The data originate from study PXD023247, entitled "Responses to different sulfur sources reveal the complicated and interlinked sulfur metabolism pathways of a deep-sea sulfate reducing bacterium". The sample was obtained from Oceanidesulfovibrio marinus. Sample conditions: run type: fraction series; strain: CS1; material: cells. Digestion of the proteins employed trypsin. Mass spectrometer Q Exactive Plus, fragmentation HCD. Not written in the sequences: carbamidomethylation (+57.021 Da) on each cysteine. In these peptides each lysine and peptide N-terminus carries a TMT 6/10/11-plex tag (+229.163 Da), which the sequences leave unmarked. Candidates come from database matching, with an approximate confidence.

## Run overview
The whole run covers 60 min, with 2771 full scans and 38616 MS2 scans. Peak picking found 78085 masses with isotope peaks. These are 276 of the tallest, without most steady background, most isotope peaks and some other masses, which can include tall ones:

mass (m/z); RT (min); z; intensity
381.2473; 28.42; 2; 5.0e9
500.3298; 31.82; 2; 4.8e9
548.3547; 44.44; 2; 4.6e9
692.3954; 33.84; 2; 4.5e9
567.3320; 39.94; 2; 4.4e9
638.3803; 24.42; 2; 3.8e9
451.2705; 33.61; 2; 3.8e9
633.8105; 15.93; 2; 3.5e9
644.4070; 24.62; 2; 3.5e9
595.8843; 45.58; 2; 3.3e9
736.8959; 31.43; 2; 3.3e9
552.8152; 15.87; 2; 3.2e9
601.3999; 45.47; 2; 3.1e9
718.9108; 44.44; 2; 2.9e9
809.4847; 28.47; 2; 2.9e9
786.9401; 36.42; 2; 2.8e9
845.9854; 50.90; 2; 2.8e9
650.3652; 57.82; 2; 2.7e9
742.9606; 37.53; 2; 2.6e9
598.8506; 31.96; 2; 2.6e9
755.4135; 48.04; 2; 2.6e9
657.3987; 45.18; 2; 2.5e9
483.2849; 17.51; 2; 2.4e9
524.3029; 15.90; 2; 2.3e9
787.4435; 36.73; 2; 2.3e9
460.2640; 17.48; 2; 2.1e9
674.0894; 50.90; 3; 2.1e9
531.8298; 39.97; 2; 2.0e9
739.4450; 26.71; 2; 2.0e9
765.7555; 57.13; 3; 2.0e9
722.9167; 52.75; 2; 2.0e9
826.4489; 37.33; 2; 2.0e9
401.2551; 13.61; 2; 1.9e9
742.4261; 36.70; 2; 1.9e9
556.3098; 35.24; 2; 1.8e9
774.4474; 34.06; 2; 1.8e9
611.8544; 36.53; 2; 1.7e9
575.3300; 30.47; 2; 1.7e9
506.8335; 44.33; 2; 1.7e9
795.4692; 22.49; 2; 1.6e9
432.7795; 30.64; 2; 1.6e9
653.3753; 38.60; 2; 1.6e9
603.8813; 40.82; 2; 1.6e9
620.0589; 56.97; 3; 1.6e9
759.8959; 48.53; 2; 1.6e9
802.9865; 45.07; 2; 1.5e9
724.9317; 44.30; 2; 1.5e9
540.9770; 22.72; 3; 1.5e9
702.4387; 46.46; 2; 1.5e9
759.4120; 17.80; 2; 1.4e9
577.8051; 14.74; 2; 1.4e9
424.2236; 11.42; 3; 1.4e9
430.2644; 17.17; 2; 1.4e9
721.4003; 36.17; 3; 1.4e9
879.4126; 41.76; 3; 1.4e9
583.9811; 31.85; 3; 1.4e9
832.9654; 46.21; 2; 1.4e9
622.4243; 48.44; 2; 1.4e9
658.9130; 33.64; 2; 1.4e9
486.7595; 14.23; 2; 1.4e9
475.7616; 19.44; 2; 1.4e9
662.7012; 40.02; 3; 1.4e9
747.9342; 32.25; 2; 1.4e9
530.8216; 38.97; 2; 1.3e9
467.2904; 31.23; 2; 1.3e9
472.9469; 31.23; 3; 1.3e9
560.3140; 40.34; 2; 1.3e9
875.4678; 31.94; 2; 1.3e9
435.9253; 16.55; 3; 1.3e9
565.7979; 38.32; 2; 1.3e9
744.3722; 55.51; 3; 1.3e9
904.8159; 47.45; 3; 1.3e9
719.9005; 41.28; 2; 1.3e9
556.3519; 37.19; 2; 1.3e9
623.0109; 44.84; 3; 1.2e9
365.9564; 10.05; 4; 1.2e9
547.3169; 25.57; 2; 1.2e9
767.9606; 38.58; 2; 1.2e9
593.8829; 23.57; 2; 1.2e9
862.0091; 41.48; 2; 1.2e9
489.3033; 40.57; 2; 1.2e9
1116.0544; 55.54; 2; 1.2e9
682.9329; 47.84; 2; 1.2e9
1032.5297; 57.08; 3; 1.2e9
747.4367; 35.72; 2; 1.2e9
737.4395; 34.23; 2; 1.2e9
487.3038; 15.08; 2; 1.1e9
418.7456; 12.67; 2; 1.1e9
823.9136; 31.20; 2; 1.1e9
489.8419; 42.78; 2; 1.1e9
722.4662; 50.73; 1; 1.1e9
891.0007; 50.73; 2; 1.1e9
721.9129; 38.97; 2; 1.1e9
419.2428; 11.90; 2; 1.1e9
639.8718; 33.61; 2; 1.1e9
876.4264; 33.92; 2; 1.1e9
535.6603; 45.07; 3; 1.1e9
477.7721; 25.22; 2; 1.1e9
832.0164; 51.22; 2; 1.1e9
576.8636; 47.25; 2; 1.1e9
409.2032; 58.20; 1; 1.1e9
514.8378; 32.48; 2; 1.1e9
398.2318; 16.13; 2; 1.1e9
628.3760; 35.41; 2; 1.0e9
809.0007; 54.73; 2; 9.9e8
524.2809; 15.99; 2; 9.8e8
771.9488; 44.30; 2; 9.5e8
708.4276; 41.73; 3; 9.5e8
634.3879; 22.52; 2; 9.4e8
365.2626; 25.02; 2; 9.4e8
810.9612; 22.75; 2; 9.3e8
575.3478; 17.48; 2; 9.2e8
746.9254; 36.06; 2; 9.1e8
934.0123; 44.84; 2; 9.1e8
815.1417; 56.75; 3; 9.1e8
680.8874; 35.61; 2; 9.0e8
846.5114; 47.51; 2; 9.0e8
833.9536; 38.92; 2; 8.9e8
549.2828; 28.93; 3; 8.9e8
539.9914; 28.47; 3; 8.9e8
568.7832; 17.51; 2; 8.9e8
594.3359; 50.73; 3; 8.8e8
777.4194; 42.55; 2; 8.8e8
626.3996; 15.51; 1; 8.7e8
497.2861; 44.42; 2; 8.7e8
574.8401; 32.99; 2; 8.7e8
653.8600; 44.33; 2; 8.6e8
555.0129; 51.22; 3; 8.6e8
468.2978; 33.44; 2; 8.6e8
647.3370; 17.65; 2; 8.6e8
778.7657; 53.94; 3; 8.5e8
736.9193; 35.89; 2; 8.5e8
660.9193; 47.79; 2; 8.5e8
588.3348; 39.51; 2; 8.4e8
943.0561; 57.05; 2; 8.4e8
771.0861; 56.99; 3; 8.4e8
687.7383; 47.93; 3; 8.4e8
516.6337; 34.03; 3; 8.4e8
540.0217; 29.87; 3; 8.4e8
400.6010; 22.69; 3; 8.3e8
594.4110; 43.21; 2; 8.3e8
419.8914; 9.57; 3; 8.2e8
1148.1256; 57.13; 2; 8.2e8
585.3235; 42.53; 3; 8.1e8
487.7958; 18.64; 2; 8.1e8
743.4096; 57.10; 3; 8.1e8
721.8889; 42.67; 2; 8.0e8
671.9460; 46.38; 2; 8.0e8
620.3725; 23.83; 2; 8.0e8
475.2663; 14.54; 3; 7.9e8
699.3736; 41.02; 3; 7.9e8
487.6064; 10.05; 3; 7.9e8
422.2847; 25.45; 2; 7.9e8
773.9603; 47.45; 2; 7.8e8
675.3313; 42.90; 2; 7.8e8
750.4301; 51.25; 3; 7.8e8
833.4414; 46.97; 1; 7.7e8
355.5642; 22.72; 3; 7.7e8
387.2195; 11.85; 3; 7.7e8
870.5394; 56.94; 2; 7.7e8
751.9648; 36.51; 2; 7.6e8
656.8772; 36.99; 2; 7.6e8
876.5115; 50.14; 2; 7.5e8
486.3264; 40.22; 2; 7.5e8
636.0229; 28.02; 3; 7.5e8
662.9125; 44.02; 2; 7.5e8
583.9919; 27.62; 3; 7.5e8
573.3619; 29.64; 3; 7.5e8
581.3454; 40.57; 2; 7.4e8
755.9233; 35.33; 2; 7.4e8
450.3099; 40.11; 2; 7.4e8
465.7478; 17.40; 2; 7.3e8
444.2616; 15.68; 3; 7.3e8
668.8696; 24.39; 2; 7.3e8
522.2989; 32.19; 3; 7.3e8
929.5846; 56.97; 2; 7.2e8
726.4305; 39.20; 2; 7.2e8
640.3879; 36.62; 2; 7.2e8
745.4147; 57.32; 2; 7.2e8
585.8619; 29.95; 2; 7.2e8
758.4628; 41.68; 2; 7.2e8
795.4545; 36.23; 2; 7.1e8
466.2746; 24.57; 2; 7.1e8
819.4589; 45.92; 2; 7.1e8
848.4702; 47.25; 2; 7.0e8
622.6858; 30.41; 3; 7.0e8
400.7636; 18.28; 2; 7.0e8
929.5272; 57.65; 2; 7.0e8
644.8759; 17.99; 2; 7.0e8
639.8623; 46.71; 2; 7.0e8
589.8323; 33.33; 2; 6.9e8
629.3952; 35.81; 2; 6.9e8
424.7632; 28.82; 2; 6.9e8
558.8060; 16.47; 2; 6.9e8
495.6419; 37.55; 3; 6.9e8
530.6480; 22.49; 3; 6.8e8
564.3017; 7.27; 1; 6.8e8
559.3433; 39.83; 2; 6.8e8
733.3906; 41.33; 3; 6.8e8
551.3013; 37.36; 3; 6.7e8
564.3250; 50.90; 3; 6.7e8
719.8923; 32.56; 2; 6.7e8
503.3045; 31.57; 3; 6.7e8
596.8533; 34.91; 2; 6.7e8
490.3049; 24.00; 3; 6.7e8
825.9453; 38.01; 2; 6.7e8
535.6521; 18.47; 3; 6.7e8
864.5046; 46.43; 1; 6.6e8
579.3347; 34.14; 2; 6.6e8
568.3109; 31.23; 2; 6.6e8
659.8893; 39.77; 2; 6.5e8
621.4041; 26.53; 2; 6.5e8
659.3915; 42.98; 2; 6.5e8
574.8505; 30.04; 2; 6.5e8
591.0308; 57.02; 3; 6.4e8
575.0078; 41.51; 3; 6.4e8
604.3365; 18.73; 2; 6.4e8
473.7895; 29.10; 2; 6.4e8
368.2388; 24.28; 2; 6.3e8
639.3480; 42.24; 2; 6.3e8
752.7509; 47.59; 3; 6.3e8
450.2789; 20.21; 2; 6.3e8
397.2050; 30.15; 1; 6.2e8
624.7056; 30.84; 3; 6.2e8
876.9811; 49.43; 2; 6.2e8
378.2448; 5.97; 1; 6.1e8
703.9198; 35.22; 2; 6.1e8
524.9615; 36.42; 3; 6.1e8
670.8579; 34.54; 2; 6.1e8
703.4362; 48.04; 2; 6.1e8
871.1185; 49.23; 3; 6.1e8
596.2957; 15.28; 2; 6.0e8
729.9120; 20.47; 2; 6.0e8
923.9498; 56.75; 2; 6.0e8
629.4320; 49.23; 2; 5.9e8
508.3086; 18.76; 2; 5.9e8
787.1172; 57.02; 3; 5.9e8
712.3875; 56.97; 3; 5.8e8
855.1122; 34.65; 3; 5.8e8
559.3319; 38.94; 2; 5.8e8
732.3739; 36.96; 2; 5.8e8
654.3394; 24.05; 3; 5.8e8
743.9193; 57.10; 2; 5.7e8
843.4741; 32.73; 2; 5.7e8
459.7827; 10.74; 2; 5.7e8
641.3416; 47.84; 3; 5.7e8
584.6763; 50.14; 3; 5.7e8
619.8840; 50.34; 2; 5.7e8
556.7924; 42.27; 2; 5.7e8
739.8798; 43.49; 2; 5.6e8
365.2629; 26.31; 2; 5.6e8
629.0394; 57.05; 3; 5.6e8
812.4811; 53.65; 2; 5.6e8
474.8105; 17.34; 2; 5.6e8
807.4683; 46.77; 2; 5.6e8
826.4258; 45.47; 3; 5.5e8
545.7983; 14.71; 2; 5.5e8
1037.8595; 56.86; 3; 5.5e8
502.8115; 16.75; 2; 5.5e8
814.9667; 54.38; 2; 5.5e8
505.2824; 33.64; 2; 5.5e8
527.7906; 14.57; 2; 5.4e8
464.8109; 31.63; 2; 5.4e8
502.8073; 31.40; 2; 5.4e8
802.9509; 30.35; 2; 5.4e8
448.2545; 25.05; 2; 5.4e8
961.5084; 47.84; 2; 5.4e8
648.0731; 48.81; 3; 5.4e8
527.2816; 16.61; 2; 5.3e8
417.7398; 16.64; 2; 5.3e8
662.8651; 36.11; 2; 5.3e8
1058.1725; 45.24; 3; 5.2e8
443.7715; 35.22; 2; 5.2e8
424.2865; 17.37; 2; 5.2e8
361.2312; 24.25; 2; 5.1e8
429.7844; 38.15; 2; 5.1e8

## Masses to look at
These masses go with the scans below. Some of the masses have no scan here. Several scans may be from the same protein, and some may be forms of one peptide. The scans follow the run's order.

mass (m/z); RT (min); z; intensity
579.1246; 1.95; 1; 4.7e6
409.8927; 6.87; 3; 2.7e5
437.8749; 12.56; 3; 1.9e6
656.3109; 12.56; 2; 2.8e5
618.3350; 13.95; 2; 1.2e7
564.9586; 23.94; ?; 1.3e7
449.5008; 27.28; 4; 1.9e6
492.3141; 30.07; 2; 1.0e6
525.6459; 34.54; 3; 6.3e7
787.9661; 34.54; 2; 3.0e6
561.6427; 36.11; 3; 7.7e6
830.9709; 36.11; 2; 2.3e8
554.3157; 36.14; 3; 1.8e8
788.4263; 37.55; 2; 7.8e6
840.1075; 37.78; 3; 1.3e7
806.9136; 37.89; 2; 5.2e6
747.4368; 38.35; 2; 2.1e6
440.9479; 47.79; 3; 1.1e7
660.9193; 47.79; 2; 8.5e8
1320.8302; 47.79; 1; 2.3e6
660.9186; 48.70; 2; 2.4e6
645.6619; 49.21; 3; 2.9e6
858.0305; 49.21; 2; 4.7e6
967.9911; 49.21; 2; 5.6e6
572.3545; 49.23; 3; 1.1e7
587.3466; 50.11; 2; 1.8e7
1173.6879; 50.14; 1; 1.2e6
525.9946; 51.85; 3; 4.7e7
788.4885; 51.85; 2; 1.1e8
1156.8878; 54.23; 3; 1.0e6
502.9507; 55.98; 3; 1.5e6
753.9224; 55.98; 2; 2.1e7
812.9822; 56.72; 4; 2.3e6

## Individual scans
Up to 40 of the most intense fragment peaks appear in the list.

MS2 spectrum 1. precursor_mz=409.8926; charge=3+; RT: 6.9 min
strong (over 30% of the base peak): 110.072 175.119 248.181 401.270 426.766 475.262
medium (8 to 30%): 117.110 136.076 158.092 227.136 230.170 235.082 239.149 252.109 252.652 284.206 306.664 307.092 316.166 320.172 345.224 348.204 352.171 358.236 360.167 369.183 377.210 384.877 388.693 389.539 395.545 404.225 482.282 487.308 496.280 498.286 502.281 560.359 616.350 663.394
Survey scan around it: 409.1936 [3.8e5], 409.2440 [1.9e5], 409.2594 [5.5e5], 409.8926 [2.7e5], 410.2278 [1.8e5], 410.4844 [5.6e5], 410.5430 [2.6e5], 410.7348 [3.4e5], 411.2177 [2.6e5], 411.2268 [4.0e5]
Assignment: GLSEHAQTR [0.98]
Assigned peaks: 110.072: imm. H, 175.119: y1, 475.262: y4, 230.170: intact tag, 616.350: b4, 404.225: y3, 158.092: y1-NH3, 377.210: b5++, 306.664: y5++, 487.308: b3

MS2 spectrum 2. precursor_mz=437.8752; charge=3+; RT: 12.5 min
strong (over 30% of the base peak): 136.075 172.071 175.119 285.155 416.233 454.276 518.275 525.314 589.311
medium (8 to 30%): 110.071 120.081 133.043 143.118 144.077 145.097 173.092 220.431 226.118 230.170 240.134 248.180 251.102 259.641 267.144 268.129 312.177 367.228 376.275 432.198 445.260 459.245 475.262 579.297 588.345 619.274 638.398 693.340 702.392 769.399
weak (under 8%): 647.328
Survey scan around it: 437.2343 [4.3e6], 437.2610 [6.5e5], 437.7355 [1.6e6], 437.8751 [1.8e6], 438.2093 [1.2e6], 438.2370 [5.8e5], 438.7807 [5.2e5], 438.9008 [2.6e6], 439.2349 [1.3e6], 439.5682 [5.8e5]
Assignment: EGYNCFHR [0.99]
Assigned peaks: 136.075: imm. Y, 175.119: y1, 416.233: b2, 312.177: y2, 579.297: b3, 230.170: intact tag, 110.071: imm. H, 459.245: y3, 133.043: imm. C(cam), 120.081: imm. F, 432.198: precursor-NH3+++, 619.274: y4, 693.340: b4

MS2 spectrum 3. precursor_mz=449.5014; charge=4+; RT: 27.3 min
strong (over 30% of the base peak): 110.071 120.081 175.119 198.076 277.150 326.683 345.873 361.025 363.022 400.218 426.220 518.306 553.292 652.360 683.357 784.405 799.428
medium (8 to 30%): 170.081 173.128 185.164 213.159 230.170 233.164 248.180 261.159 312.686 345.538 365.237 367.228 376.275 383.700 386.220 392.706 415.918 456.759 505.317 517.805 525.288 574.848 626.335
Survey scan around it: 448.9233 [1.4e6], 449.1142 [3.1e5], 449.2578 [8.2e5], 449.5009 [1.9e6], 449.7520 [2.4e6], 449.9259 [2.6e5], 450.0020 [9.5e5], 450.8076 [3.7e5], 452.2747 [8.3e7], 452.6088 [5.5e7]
Assignment: HADVFLVTGTVNHR [0.99]
Assigned peaks: 120.081: imm. F, 277.150: b3++, 553.292: b3, 110.071: imm. H, 652.360: b4, 326.683: b4++, 683.357: y6, 784.405: y7, 426.220: y3, 799.428: b5, 175.119: y1, 400.218: b5++, 230.170: intact tag, 185.164: internal LV-CO, 233.164: internal FL-CO, 392.706: y7++, 525.288: y4, 367.228: b1, 261.159: internal FL, 456.759: b6++, 383.700: y7-H2O++, 626.335: y5, 213.159: internal LV

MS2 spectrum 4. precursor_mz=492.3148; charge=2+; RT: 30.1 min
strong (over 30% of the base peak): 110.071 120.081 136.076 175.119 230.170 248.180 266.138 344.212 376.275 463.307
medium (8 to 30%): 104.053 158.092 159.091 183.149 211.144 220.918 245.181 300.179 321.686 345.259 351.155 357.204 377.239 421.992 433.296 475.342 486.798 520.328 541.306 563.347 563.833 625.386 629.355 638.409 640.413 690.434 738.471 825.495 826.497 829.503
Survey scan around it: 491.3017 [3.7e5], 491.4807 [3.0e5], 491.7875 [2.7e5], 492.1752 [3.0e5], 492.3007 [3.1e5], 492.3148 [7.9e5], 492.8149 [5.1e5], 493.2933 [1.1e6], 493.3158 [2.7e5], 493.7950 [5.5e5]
Assignment: NPLALAR [0.95]
Assigned peaks: 230.170: intact tag, 175.119: y1, 344.212: b1, 640.413: y6, 625.386: b4, 158.092: y1-NH3, 738.471: b5

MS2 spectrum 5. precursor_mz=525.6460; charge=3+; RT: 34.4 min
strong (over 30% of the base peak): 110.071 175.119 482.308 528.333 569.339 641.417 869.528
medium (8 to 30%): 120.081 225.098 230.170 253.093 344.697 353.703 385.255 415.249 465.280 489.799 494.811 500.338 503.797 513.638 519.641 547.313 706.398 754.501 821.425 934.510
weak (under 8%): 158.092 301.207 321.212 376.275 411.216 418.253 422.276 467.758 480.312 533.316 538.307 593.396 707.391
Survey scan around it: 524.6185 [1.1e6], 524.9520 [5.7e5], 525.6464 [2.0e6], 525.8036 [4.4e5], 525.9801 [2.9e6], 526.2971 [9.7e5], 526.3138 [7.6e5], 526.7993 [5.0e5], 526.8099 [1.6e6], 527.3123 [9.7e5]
Assignment: ANLILDHSPPIR [0.99]
Assigned peaks: 110.071: imm. H, 482.308: y4, 528.333: b3, 569.339: y5, 869.528: b6, 641.417: b4, 175.119: y1, 519.641: precursor-H2O+++, 415.249: b2, 706.398: y6, 225.098: internal HS, 503.797: b7++, 353.703: y6++, 344.697: y6-H2O++, 821.425: y7, 547.313: b8++, 500.338: a3, 934.510: y8, 230.170: intact tag, 754.501: b5, 385.255: y3, 253.093: internal DH, 465.280: y4-NH3, 538.307: b8-H2O++, 411.216: y7++, 158.092: y1-NH3, 301.207: b1, 467.758: y8++

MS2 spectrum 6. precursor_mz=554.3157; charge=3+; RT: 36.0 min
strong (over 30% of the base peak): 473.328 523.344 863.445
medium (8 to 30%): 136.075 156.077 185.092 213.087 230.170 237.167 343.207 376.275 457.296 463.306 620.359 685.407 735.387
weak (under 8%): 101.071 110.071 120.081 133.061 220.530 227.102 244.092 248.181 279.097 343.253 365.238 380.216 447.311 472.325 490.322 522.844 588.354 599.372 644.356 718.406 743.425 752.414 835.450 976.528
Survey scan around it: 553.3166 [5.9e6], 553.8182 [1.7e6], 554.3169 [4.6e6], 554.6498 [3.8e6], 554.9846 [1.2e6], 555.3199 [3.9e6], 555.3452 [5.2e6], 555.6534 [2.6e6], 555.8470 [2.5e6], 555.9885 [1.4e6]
Assignment: NLYDQIPDPK [0.98]
Assigned peaks: 473.328: y2, 863.445: b5, 213.087: internal PD, 735.387: b4, 457.296: b2, 685.407: y4, 376.275: y1, 237.167: y2++, 185.092: internal PD-CO, 230.170: intact tag, 136.075: imm. Y, 620.359: b3, 343.207: y4++, 976.528: b6, 279.097: internal YD, 835.450: a5, 244.092: internal DQ, 588.354: y3, 101.071: imm. Q

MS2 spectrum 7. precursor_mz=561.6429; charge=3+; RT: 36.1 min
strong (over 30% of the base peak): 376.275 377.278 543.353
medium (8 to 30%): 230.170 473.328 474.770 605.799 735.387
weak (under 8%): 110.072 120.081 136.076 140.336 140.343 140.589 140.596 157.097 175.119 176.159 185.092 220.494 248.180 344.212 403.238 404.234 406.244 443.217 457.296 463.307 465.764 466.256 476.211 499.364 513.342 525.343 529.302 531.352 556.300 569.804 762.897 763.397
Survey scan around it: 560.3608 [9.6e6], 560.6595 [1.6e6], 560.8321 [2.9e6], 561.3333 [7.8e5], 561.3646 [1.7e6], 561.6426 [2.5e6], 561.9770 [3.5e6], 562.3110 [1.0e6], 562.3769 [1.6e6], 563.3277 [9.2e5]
Compared with scan 6, the neutral mass is about 21.98 Da heavier. The peaks in common include scan 6's b2, b4, y1 and y2.
Assignment: NLYDQIPDPK, carrying a sodium ion in place of a proton (+21.982 Da) at an undetermined site [0.90]
Assigned peaks: 376.275: y1, 473.328: y2, 230.170: intact tag, 474.770: y6++, 735.387: b4, 344.212: b1, 466.256: y6-NH3++, 476.211: internal QIPD(+21.98), 457.296: b2, 136.076: imm. Y, 465.764: y6-H2O++

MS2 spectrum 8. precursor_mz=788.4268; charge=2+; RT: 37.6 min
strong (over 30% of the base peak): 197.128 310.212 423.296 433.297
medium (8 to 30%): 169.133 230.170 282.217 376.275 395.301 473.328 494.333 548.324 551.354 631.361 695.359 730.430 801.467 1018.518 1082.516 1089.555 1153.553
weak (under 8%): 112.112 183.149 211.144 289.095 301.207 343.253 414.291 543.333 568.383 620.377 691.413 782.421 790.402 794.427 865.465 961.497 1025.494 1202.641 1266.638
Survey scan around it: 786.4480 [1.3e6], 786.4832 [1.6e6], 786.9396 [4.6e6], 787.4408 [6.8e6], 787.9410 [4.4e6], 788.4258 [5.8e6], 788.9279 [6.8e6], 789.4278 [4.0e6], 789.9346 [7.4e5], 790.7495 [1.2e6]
Assignment: no peptide assigned

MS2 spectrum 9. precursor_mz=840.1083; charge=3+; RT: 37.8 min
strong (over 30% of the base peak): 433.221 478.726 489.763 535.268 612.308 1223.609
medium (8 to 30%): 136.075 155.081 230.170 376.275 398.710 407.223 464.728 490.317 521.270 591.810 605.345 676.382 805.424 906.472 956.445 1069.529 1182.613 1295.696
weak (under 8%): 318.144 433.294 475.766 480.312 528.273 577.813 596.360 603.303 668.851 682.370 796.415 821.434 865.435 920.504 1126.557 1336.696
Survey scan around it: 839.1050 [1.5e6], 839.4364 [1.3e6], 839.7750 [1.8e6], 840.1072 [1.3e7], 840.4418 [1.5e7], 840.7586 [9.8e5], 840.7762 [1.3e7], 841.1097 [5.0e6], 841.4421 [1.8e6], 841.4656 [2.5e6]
Assignment: HLSDNCIIIPGYTEADNK [0.98]
Assigned peaks: 478.726: b6++, 1223.609: y9, 535.268: b7++, 612.308: y9++, 490.317: y2, 1069.529: b7, 1182.613: b8, 676.382: y4, 1295.696: b9, 591.810: b8++, 906.472: y6, 605.345: y3, 956.445: b6, 155.081: internal PG, 805.424: y5, 376.275: y1, 230.170: intact tag, 136.075: imm. Y, 398.710: b5++, 318.144: internal PGY, 682.370: b4, 1126.557: y8, 796.415: b5, 668.851: y10++, 480.312: b2, 1336.696: y10, 603.303: y9-H2O++

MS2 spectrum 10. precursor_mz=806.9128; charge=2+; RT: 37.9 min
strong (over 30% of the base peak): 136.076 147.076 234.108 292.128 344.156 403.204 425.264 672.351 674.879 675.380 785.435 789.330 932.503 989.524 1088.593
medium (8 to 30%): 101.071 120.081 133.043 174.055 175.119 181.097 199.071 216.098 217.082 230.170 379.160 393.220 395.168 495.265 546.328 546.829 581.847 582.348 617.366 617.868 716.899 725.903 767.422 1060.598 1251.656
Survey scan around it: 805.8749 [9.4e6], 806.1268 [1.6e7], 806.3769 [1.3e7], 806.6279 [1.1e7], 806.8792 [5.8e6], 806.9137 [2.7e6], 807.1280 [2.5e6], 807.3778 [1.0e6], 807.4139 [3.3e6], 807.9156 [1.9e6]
Assignment: GEQQLFGVYQSQ [0.99]
Assigned peaks: 234.108: y2, 136.076: imm. Y, 989.524: b7, 292.128: internal YQ, 785.435: b5, 147.076: y1, 1088.593: b8, 672.351: b4, 932.503: b6, 344.156: y3-H2O, 216.098: y2-H2O, 217.082: y2-NH3, 120.081: imm. F, 767.422: b5-H2O, 101.071: imm. Q, 230.170: intact tag, 1060.598: a8, 1251.656: b9, 379.160: internal YQS

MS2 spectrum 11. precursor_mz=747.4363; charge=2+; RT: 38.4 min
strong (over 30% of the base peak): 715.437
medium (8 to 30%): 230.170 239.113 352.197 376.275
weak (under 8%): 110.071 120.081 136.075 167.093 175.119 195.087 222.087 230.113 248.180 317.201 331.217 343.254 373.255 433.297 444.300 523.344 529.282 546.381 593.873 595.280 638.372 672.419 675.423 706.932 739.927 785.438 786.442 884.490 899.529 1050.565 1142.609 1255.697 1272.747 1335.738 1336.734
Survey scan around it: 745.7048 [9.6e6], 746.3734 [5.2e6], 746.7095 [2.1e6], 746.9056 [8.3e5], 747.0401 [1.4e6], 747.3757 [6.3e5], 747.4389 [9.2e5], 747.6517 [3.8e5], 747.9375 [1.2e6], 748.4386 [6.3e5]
Assignment: SM(+15.99)ELLEIGK [0.90]
Assigned peaks: 715.437: precursor-CH4SO++, 230.170: intact tag, 376.275: y1, 433.297: y2, 546.381: y3, 317.201: b1, 675.423: y4, 884.490: b6-CH4SO, 529.282: b3-CH4SO

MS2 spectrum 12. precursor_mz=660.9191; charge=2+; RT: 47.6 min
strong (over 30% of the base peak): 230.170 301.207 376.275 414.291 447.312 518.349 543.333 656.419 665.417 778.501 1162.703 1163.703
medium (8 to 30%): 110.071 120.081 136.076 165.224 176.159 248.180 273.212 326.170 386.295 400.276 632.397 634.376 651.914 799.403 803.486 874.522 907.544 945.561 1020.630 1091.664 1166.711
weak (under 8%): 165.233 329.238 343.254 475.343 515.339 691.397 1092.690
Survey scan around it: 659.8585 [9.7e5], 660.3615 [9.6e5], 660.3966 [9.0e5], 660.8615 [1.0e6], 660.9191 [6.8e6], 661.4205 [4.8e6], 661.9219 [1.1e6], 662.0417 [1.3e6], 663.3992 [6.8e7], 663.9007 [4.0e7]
Assignment: ALELFAAK [0.99]
Assigned peaks: 230.170: intact tag, 376.275: y1, 543.333: b3, 301.207: b1, 665.417: y4, 518.349: y3, 447.312: y2, 656.419: b4, 414.291: b2, 778.501: y5, 803.486: b5, 120.081: imm. F, 874.522: b6, 907.544: y6, 1020.630: y7, 273.212: a1, 945.561: b7, 386.295: a2, 651.914: precursor-H2O++, 515.339: a3

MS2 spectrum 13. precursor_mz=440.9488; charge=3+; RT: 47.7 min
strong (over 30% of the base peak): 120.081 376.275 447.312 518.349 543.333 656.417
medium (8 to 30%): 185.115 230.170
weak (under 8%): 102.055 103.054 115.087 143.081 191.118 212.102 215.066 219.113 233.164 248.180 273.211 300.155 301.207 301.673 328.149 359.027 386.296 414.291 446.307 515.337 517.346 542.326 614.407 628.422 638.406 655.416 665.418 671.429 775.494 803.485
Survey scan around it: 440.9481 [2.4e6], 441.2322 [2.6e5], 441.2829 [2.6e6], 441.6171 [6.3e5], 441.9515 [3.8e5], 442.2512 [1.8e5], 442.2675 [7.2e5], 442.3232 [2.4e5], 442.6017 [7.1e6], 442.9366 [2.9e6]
Same neutral mass as scan 12, at another charge and at about the same time. Recurring here: that scan's b2, b3, b4, b5, y1, y2, y3 and y4.
Assignment: ALELFAAK [0.99]
Assigned peaks: 120.081: imm. F, 447.312: y2, 543.333: b3, 656.417: b4, 518.349: y3, 376.275: y1, 230.170: intact tag, 803.485: b5, 414.291: b2, 191.118: internal FA-CO, 301.207: b1, 665.418: y4, 115.087: internal AA-CO, 219.113: internal FA, 628.422: a4, 515.337: a3, 143.081: internal AA, 775.494: a5, 102.055: imm. E, 638.406: b4-H2O, 273.211: a1, 386.296: a2

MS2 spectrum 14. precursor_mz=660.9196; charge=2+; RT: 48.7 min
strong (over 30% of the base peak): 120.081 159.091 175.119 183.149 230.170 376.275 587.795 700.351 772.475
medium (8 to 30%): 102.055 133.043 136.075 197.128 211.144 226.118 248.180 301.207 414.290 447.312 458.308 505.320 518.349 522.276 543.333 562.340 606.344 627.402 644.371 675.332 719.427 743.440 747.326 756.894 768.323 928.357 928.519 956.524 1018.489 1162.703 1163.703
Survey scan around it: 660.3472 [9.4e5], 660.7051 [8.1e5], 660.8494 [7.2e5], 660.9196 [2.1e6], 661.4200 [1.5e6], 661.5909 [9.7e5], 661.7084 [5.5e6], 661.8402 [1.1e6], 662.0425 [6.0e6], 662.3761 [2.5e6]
Same neutral mass as scan 13, at another charge. Shared peaks include that scan's b1, b2, b3, y1, y2 and y3.
Assignment: ALELFAAK [0.99]
Assigned peaks: 230.170: intact tag, 376.275: y1, 120.081: imm. F, 301.207: b1, 543.333: b3, 447.312: y2, 102.055: imm. E, 518.349: y3, 414.290: b2
Probable second peptide in the scan: VIGQEEAVNAVADAVIR, 3+, precursor 661.71. Ions: 175.119: y1, 458.308: y4, 627.402: b4, 644.371: y6, 743.440: y7, 928.519: y9, 956.524: b7

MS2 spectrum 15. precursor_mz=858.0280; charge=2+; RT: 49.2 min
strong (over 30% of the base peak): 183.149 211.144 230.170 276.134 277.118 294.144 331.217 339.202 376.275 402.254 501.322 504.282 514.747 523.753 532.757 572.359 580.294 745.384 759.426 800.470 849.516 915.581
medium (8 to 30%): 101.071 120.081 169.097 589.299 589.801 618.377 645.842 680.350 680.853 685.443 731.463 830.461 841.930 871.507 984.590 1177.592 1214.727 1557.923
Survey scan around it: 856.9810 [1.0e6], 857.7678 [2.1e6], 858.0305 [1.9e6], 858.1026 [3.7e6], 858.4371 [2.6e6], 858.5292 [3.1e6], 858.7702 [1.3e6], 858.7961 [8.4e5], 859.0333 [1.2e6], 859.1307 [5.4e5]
Assignment: TAVALDAILNQK [0.99]
Assigned peaks: 230.170: intact tag, 376.275: y1, 501.322: b3, 800.470: b6, 402.254: b2, 572.359: b4, 915.581: y6, 849.516: precursor-NH3++, 331.217: b1, 731.463: y4, 618.377: y3, 1214.727: y9, 984.590: b8, 685.443: b5, 871.507: b7, 101.071: imm. Q

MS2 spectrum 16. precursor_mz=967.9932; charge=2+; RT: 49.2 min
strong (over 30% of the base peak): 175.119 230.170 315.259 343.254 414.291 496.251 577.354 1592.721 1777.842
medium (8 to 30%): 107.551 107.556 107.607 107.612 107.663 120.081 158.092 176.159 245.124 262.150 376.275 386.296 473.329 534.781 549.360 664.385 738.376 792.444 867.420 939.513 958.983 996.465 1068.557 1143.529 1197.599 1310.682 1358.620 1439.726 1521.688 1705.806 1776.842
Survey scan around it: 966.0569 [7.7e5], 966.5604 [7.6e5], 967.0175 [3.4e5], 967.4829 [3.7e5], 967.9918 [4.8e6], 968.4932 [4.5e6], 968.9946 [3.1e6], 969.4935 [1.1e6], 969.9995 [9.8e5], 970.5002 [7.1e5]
Assignment: LAYSQFEELESFSR [0.99]
Assigned peaks: 343.254: b1, 230.170: intact tag, 414.291: b2, 496.251: y4, 315.259: a1, 577.354: b3, 175.119: y1, 1592.721: y13, 1358.620: y11, 958.983: precursor-H2O++, 1197.599: b8, 792.444: b5, 1521.688: y12, 738.376: y6, 664.385: b4, 1439.726: b10, 120.081: imm. F, 245.124: y2-NH3, 867.420: y7, 1068.557: b7, 1143.529: y9, 386.296: a2, 549.360: a3, 939.513: b6, 1310.682: b9, 262.150: y2, 996.465: y8, 158.092: y1-NH3

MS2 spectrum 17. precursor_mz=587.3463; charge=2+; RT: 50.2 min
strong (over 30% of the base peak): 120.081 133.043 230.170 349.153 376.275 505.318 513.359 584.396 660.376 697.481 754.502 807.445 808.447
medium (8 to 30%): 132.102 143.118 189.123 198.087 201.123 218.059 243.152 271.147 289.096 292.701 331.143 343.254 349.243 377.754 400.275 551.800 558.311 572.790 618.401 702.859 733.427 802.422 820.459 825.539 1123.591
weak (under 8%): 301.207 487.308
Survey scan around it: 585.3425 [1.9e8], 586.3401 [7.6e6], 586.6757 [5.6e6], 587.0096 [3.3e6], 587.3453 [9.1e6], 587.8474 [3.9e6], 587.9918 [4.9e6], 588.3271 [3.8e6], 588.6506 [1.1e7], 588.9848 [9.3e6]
Assignment: AVIAIGACGL [0.99]
Assigned peaks: 584.396: b4, 133.043: imm. C(cam), 754.502: b6, 349.153: y3, 230.170: intact tag, 697.481: b5, 513.359: b3, 825.539: b7, 400.275: b2, 189.123: y2, 331.143: y3-H2O, 132.102: y1, 289.096: internal GAC, 301.207: b1

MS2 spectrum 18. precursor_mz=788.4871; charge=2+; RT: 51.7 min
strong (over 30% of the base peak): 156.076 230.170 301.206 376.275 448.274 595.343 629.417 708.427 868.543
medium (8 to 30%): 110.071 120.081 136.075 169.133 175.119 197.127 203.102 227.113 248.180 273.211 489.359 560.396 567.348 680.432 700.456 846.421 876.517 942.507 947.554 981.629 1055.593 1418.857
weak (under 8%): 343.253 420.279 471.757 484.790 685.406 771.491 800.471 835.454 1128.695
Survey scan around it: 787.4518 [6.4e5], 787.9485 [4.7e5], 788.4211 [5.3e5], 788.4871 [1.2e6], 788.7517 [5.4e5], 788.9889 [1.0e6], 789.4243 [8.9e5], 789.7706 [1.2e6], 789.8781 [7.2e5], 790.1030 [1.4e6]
Assignment: AFFLPAAPGVK [0.99]
Assigned peaks: 629.417: y4, 868.543: y7, 708.427: b4, 595.343: b3, 230.170: intact tag, 376.275: y1, 301.206: b1, 448.274: b2, 947.554: b7, 120.081: imm. F, 700.456: y5, 876.517: b6, 680.432: a4, 567.348: a3, 273.211: a1, 981.629: y8, 1128.695: y9, 420.279: a2, 771.491: y6

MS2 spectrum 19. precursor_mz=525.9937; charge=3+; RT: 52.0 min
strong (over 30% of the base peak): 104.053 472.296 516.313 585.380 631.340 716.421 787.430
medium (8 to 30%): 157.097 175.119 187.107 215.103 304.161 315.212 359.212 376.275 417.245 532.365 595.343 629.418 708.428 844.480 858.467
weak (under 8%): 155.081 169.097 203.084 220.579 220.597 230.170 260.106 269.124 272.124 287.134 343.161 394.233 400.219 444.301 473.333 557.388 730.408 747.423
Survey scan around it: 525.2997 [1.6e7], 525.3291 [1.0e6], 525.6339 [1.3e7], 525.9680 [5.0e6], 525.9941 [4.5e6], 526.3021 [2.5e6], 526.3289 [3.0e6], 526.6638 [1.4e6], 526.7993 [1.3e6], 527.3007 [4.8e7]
Same neutral mass as scan 18, at another charge and at about the same time. Recurring here: that scan's b3, b4, y1 and y4.
Assignment: AFFLPAAPGVK [0.90]
Assigned peaks: 708.428: b4, 629.418: y4, 315.212: y4++, 532.365: y3, 595.343: b3, 376.275: y1, 230.170: intact tag
Probable second peptide in the scan: ELLMAGVDVLER, 3+, precursor 525.30. Ions: 175.119: y1, 304.161: y2, 417.245: y3, 472.296: b2, 516.313: y4, 585.380: b3, 631.340: y5, 716.421: b4, 730.408: y6, 787.430: y7, 844.480: b6, 858.467: y8

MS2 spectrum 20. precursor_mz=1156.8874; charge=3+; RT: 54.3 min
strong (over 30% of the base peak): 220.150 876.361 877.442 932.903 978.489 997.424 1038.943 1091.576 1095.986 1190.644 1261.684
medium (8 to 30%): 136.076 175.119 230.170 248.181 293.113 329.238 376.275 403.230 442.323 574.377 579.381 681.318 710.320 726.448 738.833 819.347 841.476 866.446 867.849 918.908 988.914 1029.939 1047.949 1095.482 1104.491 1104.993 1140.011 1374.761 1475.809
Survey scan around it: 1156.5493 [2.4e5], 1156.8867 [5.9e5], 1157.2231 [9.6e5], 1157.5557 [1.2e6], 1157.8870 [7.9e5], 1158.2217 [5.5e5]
Assignment: VLHFDCGSCNGCDIETLAVLTPVYDVER [0.99]
Assigned peaks: 876.361: b13++, 877.442: y7, 1091.576: y9, 978.489: y8, 1038.943: b16-H2O++, 1261.684: y11, 997.424: b15++, 1190.644: y10, 932.903: b14++, 1095.986: b17-NH3++, 1047.949: b16++, 867.849: b13-NH3++, 175.119: y1, 579.381: b3, 442.323: b2, 1140.011: b18++, 403.230: y3, 1104.993: b17++ isotope, 1095.482: b17-H2O++, 329.238: b1, 841.476: b5, 726.448: b4, 1475.809: y13, 230.170: intact tag, 1374.761: y12, 710.320: b10++, 738.833: b11++, 136.076: imm. Y, 988.914: b15-NH3++, 681.318: y5, 1104.491: b17++

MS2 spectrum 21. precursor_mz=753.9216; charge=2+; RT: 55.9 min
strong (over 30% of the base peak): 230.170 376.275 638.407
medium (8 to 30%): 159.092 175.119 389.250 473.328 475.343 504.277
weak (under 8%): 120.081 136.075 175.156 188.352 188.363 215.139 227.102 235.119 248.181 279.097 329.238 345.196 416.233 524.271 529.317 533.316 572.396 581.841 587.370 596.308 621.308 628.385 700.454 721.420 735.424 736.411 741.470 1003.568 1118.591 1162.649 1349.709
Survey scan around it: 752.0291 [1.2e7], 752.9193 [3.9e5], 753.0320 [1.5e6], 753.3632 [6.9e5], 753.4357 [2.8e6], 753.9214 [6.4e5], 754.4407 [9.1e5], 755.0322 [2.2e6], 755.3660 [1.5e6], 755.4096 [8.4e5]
Assignment: DALVIFDDLTR [0.99]
Assigned peaks: 230.170: intact tag, 389.250: y3, 504.277: y4, 175.119: y1, 628.385: b4, 345.196: b1, 529.317: b3, 741.470: b5, 1003.568: b7, 1118.591: b8, 120.081: imm. F, 416.233: b2, 1162.649: y10

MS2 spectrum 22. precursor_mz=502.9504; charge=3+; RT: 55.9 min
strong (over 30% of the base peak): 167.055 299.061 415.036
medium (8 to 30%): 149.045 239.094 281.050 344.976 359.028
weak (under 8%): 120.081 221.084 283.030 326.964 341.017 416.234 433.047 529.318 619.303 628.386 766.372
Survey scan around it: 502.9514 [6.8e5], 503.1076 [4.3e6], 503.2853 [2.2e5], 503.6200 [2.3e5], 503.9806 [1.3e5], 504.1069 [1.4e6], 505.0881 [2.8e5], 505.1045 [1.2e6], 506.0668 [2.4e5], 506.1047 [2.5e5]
Same neutral mass as scan 21, in a different charge state and at about the same time. The peaks in common include that scan's b2, b3 and b4.
Assignment: DALVIFDDLTR [0.90]
Assigned peaks: 529.318: b3, 628.386: b4, 120.081: imm. F, 766.372: y6, 619.303: y5, 416.234: b2

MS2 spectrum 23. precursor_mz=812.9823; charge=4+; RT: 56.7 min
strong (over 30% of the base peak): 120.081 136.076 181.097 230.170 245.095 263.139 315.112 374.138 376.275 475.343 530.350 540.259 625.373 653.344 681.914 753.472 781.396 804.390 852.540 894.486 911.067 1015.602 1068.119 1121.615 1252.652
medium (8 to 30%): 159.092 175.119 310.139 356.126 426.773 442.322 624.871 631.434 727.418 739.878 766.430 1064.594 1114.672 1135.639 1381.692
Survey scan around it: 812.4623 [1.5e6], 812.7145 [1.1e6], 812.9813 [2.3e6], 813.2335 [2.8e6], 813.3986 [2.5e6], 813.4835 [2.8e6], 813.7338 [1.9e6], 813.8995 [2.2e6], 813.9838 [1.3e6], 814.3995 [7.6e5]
Assignment: VIPVDVYVPGCPPKPEAIIDGVVK [0.90]
Assigned peaks: 136.076: imm. Y, 376.275: y1, 1068.119: y16++, 753.472: b5, 852.540: b6, 911.067: y13++, 475.343: y2, 230.170: intact tag, 315.112: internal PGC, 1015.602: b7, 1114.672: b8, 631.434: y4, 442.322: b2

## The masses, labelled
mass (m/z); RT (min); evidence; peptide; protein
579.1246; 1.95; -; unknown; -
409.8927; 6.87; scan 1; GLSEHAQTR; Monovalent cation/H+ antiporter subunit D family protein (A0A6P1ZJE5)
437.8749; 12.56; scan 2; EGYNCFHR; Uncharacterized protein (A0ABX6NL32)
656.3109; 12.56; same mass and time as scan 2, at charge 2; EGYNCFHR; Uncharacterized protein (A0ABX6NL32)
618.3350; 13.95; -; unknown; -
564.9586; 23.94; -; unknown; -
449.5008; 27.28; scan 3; HADVFLVTGTVNHR; nuoB
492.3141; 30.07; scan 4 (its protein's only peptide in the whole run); NPLALAR; Radical SAM protein (A0A6P1ZAW1) (rests on one peptide)
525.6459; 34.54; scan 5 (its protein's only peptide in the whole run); ANLILDHSPPIR; Radical SAM protein (A0ABX6NJF3) (rests on one peptide)
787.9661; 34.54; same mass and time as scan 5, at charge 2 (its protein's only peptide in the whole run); ANLILDHSPPIR; Radical SAM protein (A0ABX6NJF3) (rests on one peptide)
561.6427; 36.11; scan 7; NLYDQIPDPK, carrying a sodium ion in place of a proton (+21.982 Da) at an undetermined site; nuoB
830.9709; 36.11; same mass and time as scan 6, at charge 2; NLYDQIPDPK; nuoB
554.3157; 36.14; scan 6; NLYDQIPDPK; nuoB
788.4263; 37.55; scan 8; unknown; -
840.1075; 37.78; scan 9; HLSDNCIIIPGYTEADNK; Uncharacterized protein (A0ABX6NL32)
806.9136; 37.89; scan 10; GEQQLFGVYQSQ; Uncharacterized protein (A0ABX6NL32)
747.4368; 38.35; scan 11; SM(+15.99)ELLEIGK; atpA
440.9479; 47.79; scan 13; ALELFAAK; nuoB
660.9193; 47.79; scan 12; ALELFAAK; nuoB
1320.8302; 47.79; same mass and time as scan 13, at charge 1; ALELFAAK; nuoB
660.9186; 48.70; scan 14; ALELFAAK; nuoB
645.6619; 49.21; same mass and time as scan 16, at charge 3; LAYSQFEELESFSR; atpA
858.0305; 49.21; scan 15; TAVALDAILNQK; atpA
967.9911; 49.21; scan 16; LAYSQFEELESFSR; atpA
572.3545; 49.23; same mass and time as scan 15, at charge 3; TAVALDAILNQK; atpA
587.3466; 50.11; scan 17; AVIAIGACGL; nuoB
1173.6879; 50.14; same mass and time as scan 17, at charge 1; AVIAIGACGL; nuoB
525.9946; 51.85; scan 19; AFFLPAAPGVK; Monovalent cation/H+ antiporter subunit D family protein (A0A6P1ZJE5)
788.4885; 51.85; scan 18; AFFLPAAPGVK; Monovalent cation/H+ antiporter subunit D family protein (A0A6P1ZJE5)
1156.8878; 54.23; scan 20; VLHFDCGSCNGCDIETLAVLTPVYDVER; nuoB
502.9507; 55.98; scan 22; DALVIFDDLTR; atpA
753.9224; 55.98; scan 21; DALVIFDDLTR; atpA
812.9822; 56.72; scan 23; VIPVDVYVPGCPPKPEAIIDGVVK; nuoB

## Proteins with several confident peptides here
- Scans 1, 18 and 19: 2 peptides of Monovalent cation/H+ antiporter subunit D family protein (DQK91_03450, A0A6P1ZJE5). These scans cover residues 107-115 and 442-452 of its 493 residues.
- Scans 2, 9 and 10: 3 peptides of Uncharacterized protein (E8L03_18210, A0ABX6NL32). These scans cover residues 13-24, 39-46 and 96-113 of its 144 residues.
- Scans 3, 6, 7, 12, 13, 14, 17, 20 and 23: 6 peptides of NADH-quinone oxidoreductase subunit NuoB (nuoB, A0A6M4X5I3). These scans cover residues 18-45, 56-69, 76-95 and 113-144 of its 147 residues.
- Scans 11, 15, 16, 21 and 22: 4 peptides of ATP synthase subunit alpha (atpA, A0A6P1ZCJ8). These scans cover residues 60-68, 188-199, 267-277 and 396-409 of its 517 residues.